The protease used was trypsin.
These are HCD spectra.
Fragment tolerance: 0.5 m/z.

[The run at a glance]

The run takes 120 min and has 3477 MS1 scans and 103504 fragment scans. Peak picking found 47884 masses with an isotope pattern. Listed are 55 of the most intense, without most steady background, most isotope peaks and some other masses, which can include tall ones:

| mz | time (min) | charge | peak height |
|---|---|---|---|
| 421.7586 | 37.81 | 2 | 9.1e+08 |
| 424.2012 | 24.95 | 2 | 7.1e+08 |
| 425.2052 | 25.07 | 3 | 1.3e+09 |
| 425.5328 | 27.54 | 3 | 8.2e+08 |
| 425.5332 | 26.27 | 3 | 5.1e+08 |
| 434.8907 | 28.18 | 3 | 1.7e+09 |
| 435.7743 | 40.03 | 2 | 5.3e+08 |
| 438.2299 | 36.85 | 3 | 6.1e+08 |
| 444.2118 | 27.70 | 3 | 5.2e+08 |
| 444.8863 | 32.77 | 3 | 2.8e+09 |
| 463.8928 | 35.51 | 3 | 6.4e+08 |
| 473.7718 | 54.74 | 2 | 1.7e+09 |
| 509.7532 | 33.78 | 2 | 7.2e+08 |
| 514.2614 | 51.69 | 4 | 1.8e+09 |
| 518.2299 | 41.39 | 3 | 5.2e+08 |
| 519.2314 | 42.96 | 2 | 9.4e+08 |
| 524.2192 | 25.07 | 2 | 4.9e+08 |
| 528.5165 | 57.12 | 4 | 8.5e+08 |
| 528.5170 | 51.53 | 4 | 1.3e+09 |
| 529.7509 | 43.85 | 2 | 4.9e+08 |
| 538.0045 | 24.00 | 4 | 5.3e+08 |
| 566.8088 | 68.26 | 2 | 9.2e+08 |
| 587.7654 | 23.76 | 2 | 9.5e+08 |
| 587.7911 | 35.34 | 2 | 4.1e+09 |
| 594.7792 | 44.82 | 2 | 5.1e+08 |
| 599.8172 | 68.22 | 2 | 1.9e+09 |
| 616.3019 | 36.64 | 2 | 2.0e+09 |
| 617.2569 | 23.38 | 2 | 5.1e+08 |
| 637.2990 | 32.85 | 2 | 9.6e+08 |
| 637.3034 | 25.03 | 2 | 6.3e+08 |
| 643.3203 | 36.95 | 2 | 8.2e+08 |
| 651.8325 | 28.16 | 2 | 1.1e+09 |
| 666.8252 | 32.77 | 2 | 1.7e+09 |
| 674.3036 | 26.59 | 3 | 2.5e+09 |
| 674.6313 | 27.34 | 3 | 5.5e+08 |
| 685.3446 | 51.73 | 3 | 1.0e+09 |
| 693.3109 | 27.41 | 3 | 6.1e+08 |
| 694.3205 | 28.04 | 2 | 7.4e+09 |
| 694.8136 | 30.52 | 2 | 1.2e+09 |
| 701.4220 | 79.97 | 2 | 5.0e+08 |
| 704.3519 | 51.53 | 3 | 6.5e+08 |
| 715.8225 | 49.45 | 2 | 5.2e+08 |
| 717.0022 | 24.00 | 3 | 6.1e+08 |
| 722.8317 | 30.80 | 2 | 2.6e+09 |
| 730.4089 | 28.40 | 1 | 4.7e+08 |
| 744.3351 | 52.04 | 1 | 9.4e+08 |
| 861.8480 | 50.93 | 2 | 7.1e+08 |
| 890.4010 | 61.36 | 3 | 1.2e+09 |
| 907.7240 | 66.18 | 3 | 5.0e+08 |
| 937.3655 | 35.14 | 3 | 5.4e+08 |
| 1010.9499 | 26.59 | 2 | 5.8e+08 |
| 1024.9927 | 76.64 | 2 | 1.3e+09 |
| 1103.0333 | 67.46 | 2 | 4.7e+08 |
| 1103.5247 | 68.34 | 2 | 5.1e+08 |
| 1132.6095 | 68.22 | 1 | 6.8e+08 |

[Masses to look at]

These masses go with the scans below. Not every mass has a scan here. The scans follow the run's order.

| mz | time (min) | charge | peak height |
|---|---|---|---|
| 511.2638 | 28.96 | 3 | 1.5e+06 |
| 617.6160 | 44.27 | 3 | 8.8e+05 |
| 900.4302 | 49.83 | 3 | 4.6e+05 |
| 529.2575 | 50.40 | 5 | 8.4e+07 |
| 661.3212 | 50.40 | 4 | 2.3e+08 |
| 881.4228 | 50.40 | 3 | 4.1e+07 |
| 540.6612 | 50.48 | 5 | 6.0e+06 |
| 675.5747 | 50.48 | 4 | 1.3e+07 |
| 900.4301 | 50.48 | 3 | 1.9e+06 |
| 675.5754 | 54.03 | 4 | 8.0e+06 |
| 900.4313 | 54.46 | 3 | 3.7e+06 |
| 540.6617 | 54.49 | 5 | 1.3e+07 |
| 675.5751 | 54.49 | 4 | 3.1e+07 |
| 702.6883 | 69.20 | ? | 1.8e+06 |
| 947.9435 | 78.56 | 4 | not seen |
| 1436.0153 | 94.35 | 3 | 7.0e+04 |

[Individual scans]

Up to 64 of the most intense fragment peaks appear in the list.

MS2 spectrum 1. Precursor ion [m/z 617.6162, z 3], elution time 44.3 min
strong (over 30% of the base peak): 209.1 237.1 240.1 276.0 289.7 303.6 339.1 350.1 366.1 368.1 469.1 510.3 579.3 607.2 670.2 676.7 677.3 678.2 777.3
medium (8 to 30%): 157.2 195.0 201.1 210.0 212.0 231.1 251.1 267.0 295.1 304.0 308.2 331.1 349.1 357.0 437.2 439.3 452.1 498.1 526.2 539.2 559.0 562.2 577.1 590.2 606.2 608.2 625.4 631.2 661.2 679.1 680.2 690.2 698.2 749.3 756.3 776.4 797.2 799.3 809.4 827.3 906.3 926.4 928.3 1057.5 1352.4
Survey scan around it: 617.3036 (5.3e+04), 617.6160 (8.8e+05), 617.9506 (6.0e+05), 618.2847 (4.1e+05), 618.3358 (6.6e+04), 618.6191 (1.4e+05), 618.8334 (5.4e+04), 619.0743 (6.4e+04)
Annotation:
m/z 368.1: y3
m/z 607.2: b5-17
m/z 676.7: b12-18^2+
m/z 469.1: b4-18
m/z 579.3: y10^2+
m/z 777.3: b7-17
m/z 240.1: b2-17
m/z 350.1: y3-18
m/z 231.1: y2
m/z 928.3: y8
m/z 606.2: b5-18
m/z 756.3: y6
m/z 1057.5: y9
m/z 776.4: b7-18
m/z 608.2: b5-17 13C
m/z 1352.4: b12-18
Assignment: QQTEHAVEGDC[+57.0215]DIHVL - 0.90

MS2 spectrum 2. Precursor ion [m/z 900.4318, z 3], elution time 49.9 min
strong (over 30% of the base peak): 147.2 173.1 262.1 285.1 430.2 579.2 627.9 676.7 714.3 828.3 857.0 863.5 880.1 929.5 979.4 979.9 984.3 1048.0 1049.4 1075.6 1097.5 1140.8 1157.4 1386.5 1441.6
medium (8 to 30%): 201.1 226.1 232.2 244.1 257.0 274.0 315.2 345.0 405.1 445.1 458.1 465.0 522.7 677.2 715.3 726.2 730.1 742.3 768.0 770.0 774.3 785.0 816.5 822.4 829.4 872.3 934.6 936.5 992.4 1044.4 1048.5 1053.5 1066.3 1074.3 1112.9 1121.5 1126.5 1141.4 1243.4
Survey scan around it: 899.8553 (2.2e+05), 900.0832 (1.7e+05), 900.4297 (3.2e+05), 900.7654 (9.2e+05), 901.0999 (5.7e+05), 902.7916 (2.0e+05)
Annotation:
m/z 979.4: y16^2+
m/z 173.1: a2
m/z 828.3: b14^2+
m/z 1157.4: y9
m/z 929.5: y7
m/z 262.1: y2
m/z 1048.0: y17^2+
m/z 147.2: y1
m/z 714.3: b12^2+
m/z 201.1: b2
m/z 458.1: b4
m/z 1044.4: y8
m/z 1121.5: y18^2+
m/z 522.7: y8^2+
m/z 244.1: y2-18
m/z 742.3: b6
m/z 1126.5: b19^2+
m/z 774.3: y6-18
Assignment: LSQEFHSLEDKLDLDHKSEE[+57.0215]DK - 0.50; or LSQEFHSLEDKLDLDH[+57.0215]KSEEDK - 0.15; or LSQEFHSLEDKLDLDHKSE[+57.0215]EDK - 0.05; or something else - 0.30
The fragments leave the site open.

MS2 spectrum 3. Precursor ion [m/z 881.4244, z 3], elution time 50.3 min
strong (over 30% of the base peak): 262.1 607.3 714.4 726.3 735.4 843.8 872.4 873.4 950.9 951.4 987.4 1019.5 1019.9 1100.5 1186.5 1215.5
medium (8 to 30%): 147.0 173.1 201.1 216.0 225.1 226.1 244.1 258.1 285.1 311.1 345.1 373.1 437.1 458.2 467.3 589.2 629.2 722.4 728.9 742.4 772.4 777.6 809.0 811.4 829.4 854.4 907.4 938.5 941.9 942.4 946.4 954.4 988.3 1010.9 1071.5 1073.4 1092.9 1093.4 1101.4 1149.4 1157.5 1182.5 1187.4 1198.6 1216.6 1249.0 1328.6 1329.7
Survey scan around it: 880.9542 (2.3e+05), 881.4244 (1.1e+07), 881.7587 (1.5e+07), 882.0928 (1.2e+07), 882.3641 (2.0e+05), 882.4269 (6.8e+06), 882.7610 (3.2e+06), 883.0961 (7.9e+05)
Annotation:
m/z 872.4: y7
m/z 607.3: y5
m/z 262.1: y2
m/z 1215.5: y10
m/z 987.4: y8
m/z 1100.5: y9
m/z 735.4: y6
m/z 1019.5: y17^2+
m/z 843.8: y21^3+
m/z 873.4: y7 13C
m/z 951.4: y16^2+
m/z 1186.5: b10
m/z 714.4: b12^2+
m/z 1328.6: y11
m/z 1216.6: y10 13C
m/z 829.4: b7
m/z 728.9: y12^2+
m/z 147.0: y1
m/z 458.2: b4
m/z 954.4: b16^2+
m/z 742.4: b6
m/z 1071.5: b9
m/z 1092.9: y18^2+
m/z 173.1: a2
m/z 854.4: y7-18
m/z 942.4: b8
m/z 373.1: y3-18
m/z 1101.4: y9 13C
m/z 244.1: y2-18
m/z 589.2: y5-18
m/z 1329.7: y11 13C
m/z 311.1: b3-18
m/z 201.1: b2
m/z 1187.4: b10 13C
m/z 1249.0: b21^2+
m/z 811.4: b7-18
m/z 1157.5: y19^2+
m/z 988.3: y8 13C
m/z 941.9: y16-18^2+
m/z 907.4: y15^2+
Assignment: LSQEFHSLEDKLDLDHKSEEDK - 0.99

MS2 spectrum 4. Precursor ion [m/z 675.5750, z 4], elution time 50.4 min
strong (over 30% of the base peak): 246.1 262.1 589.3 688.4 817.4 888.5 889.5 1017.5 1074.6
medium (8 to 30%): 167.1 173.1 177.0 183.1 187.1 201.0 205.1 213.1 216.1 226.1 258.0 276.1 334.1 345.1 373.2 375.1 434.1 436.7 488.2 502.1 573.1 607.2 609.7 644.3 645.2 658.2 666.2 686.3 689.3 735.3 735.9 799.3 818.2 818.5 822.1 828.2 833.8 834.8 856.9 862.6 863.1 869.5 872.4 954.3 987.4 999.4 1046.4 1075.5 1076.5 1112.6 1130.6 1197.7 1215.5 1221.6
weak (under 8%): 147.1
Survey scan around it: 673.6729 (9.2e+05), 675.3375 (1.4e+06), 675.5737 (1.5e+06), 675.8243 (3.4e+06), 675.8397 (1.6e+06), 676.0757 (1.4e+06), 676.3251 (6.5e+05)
Annotation:
m/z 262.1: y2
m/z 201.0: b2
m/z 173.1: a2
m/z 872.4: y7
m/z 436.7: y7^2+
m/z 607.2: y5
m/z 1215.5: y10
m/z 183.1: b2-18
m/z 735.3: y6
m/z 987.4: y8
m/z 999.4: b8
m/z 373.2: y3-18
m/z 799.3: b6
m/z 686.3: b11^2+
m/z 856.9: b14^2+
m/z 644.3: b5-18
m/z 147.1: y1
Assignment: LSQE[+57.0215]FHSLEDKLDLDHKSEEDK - 0.25; or LSQEFH[+57.0215]SLEDKLDLDHKSEEDK - 0.25; or [+57.0215]-LSQEFHSLEDKLDLDHKSEEDK - 0.10; or something else - 0.40
The fragments leave the site open.

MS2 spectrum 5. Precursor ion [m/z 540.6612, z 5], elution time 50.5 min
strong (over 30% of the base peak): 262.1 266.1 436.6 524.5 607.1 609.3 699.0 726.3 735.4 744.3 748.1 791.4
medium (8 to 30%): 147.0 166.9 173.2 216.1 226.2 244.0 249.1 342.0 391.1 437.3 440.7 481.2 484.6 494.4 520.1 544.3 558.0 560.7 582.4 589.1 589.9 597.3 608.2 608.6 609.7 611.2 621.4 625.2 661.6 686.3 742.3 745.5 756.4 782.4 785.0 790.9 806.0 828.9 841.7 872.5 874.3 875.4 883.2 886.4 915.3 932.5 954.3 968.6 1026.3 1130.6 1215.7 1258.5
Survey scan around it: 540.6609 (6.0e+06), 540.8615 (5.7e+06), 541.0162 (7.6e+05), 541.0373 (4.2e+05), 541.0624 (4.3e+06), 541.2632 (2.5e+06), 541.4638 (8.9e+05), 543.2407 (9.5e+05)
Annotation:
m/z 607.1: y5
m/z 262.1: y2
m/z 436.6: y7^2+
m/z 791.4: b13-18^2+
m/z 735.4: y6
m/z 494.4: y8^2+
m/z 147.0: y1
m/z 608.2: y5 13C
m/z 391.1: y3
m/z 520.1: y4
m/z 686.3: b11^2+
m/z 1215.7: y10
m/z 872.5: y7
m/z 244.0: y2-18
m/z 886.4: b7
Assignment: [+57.0215]-LSQEFHSLEDKLDLDHKSEEDK - 0.45; or LSQEFH[+57.0215]SLEDKLDLDHKSEEDK - 0.15; or something else - 0.40
The fragments leave the site open.

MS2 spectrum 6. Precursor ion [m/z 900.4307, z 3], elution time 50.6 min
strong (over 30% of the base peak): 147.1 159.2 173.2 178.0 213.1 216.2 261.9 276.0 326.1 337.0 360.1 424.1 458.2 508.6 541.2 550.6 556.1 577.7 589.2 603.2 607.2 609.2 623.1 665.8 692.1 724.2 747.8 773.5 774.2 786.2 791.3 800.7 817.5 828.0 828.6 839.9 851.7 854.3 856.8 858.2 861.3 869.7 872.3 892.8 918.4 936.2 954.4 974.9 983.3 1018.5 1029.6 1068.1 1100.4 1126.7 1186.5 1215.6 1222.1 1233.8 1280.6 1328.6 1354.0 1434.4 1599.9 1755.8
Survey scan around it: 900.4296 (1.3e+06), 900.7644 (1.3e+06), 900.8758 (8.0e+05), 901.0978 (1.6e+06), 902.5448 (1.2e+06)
Annotation:
m/z 800.7: b13^2+
m/z 1599.9: b13
m/z 791.3: y19^3+ or b13-18^2+
m/z 261.9: y2
m/z 607.2: y5
m/z 856.8: b14^2+
m/z 1100.4: y9
m/z 147.1: y1
m/z 872.3: y7
m/z 458.2: b4
m/z 983.3: b16^2+
m/z 936.2: y15^2+
m/z 1328.6: y11
m/z 1186.5: b10 or y19^2+
m/z 1215.6: y10
Assignment: LSQEFHSLEDK[+57.0215]LDLDHKSEEDK - 0.25; or LSQEFH[+57.0215]SLEDKLDLDHKSEEDK - 0.25; or LSQEFHSLE[+57.0215]DKLDLDHKSEEDK - 0.10; or LSQEFHSLED[+57.0215]KLDLDHKSEEDK - 0.05; or something else - 0.35
The fragments leave the site open.

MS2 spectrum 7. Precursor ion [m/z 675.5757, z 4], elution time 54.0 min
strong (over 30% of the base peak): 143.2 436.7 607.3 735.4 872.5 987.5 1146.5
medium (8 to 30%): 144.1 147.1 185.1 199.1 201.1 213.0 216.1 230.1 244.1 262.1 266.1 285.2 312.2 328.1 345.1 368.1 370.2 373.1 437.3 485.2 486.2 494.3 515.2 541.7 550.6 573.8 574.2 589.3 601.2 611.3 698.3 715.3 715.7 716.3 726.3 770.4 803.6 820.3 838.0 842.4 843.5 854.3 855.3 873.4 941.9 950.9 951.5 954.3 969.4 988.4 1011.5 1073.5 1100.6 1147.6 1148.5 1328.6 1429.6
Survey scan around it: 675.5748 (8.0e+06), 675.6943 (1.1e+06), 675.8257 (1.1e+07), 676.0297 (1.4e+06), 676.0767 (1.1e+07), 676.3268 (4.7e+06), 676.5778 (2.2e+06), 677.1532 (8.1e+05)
Annotation:
m/z 872.5: y7
m/z 436.7: y7^2+
m/z 607.3: y5
m/z 735.4: y6
m/z 987.5: y8
m/z 1146.5: b19-18^2+ or b19-17^2+
m/z 262.1: y2
m/z 1100.6: y9
m/z 873.4: y7 13C
m/z 147.1: y1
m/z 494.3: y8^2+
m/z 950.9: y16^2+
m/z 988.4: y8 13C
m/z 1328.6: y11
m/z 312.2: b3-17
m/z 201.1: b2
m/z 589.3: y5-18
Assignment: LSQEFH[+57.0215]SLEDKLDLDHKSEEDK - 0.25; or LSQE[+57.0215]FHSLEDKLDLDHKSEEDK - 0.25; or [+57.0215]-LSQEFHSLEDKLDLDHKSEEDK - 0.20; or something else - 0.30
The fragments leave the site open.

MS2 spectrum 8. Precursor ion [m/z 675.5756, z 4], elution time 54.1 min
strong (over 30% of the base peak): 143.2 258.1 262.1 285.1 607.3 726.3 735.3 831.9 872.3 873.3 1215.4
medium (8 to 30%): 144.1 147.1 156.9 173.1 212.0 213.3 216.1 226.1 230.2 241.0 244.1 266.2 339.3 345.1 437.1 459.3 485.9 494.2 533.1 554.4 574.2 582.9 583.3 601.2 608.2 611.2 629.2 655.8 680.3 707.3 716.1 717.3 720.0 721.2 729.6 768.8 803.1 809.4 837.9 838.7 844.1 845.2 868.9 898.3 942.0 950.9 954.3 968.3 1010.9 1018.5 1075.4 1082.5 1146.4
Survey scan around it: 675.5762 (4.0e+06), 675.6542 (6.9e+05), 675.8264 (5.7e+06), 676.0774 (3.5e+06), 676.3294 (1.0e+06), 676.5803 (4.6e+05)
Annotation: none made
Assignment: not identified

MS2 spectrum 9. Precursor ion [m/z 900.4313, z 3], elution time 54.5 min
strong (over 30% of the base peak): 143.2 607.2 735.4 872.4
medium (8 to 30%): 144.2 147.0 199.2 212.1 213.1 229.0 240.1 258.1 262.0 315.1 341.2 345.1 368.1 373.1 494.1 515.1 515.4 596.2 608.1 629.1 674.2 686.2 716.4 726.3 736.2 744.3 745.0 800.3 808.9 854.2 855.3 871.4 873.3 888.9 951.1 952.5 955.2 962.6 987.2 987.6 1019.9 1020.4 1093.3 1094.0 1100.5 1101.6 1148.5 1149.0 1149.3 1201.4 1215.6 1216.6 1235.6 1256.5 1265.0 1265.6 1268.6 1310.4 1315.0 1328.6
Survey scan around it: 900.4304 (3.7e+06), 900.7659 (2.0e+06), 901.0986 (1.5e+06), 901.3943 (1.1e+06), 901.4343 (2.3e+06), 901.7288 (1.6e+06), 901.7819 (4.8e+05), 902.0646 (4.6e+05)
Relative to scan 3, the neutral mass is about 57.02 Da heavier. Shared peaks include that scan's y2, y5, y6, y7, y9, y11, y16^2+ and y18^2+. Shifted by that mass: that scan's b2 to 258.1, b4 to 515.1.
Annotation:
m/z 143.2: a1
m/z 872.4: y7
m/z 735.4: y6
m/z 607.2: y5
m/z 262.0: y2
m/z 1215.6: y10 or a10
m/z 1100.5: y9
m/z 800.3: b13^2+
m/z 515.1: b4
m/z 240.1: b2-18
m/z 1328.6: y11
m/z 1101.6: y9 13C
m/z 368.1: b3-18 or y6^2+
m/z 147.0: y1
m/z 951.1: y16^2+
m/z 373.1: y3-18
m/z 873.3: y7 13C
m/z 258.1: b2
m/z 686.2: b11^2+
m/z 1265.0: y21^2+
m/z 1093.3: y18^2+
m/z 736.2: y6 13C
Assignment: [+57.0215]-LSQEFHSLEDKLDLDHKSEEDK - 0.85; or something else - 0.15

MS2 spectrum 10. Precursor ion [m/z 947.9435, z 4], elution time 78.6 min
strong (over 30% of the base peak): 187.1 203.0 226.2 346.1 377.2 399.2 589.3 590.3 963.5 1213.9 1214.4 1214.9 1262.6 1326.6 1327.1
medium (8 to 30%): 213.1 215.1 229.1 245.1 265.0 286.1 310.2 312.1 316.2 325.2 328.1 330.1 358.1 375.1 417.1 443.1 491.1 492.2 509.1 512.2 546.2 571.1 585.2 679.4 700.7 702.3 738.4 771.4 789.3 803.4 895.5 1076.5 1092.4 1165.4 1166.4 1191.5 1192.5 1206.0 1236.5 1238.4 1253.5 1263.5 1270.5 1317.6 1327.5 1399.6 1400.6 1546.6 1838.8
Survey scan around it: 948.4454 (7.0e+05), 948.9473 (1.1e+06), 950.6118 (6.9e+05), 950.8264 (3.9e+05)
Annotation:
m/z 589.3: y5
m/z 1214.4: y21^2+
m/z 1326.6: y23^2+
m/z 399.2: b4-18
m/z 377.2: y3
m/z 590.3: y5 13C
m/z 1262.6: y11
m/z 203.0: b2
m/z 963.5: y8
m/z 316.2: b3
m/z 417.1: b4
m/z 1076.5: y9
m/z 702.3: y6
m/z 1191.5: y10
m/z 803.4: y7
m/z 1263.5: y11 13C
m/z 512.2: b5-18
m/z 492.2: y4
m/z 1399.6: y12
m/z 1400.6: y12 13C
m/z 1546.6: y13
m/z 1165.4: y20^2+
m/z 1092.4: y19^2+
m/z 1317.6: y23-18^2+
m/z 1192.5: y10 13C
Assignment: SDLTLDETYVPKPFDGESFTFHADIC[+57.0215]TLPDTEK - 0.99

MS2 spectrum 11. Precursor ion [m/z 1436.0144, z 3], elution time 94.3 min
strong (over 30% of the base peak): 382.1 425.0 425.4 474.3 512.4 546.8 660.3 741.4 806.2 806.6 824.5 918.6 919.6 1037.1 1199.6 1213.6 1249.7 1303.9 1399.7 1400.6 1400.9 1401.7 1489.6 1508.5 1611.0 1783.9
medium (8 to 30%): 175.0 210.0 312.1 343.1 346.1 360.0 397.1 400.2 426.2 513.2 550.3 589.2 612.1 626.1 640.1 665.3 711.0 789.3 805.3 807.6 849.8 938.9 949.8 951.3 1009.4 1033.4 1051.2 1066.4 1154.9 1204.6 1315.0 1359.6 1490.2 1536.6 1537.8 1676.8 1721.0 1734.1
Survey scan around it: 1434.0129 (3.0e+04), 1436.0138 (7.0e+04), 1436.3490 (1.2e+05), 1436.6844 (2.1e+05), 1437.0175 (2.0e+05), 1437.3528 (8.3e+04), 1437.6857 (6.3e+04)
Annotation:
m/z 1399.7: y12
m/z 660.3: y5
m/z 425.0: b4
m/z 918.6: y7
m/z 1489.6: y25^2+
m/z 1783.9: y15
m/z 1400.6: y12 13C
m/z 741.4: b7
m/z 512.4: b5
m/z 640.1: b6
m/z 1536.6: y13
m/z 789.3: y6
m/z 1033.4: y8
m/z 1676.8: y28^2+
m/z 175.0: y1
m/z 312.1: b3
m/z 665.3: b12^2+
Assignment: [-17.0265]-QEALSQTTISWTPFQESSEYIISC[+57.0215]HPVGIDEEPLQFR - 0.90

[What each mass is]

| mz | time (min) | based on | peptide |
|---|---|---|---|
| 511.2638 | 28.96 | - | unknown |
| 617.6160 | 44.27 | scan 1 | QQTEHAVEGDC[+57.0215]DIHVL |
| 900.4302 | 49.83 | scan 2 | LSQEFHSLEDKLDLDHKSEE[+57.0215]DK (only a guess) |
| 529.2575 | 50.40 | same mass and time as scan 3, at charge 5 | LSQEFHSLEDKLDLDHKSEEDK |
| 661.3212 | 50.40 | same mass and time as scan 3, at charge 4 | LSQEFHSLEDKLDLDHKSEEDK |
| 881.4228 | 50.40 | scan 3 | LSQEFHSLEDKLDLDHKSEEDK |
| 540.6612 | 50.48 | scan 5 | [+57.0215]-LSQEFHSLEDKLDLDHKSEEDK (only a guess) |
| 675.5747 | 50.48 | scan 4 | LSQE[+57.0215]FHSLEDKLDLDHKSEEDK (only a guess) |
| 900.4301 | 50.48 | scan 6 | LSQEFHSLEDK[+57.0215]LDLDHKSEEDK (only a guess) |
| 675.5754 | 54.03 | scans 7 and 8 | LSQEFH[+57.0215]SLEDKLDLDHKSEEDK (only a guess) |
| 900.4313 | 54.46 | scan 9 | [+57.0215]-LSQEFHSLEDKLDLDHKSEEDK |
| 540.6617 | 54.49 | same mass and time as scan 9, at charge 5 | [+57.0215]-LSQEFHSLEDKLDLDHKSEEDK |
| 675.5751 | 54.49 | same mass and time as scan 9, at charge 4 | [+57.0215]-LSQEFHSLEDKLDLDHKSEEDK |
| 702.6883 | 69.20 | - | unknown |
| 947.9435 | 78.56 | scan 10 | SDLTLDETYVPKPFDGESFTFHADIC[+57.0215]TLPDTEK |
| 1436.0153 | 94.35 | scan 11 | [-17.0265]-QEALSQTTISWTPFQESSEYIISC[+57.0215]HPVGIDEEPLQFR |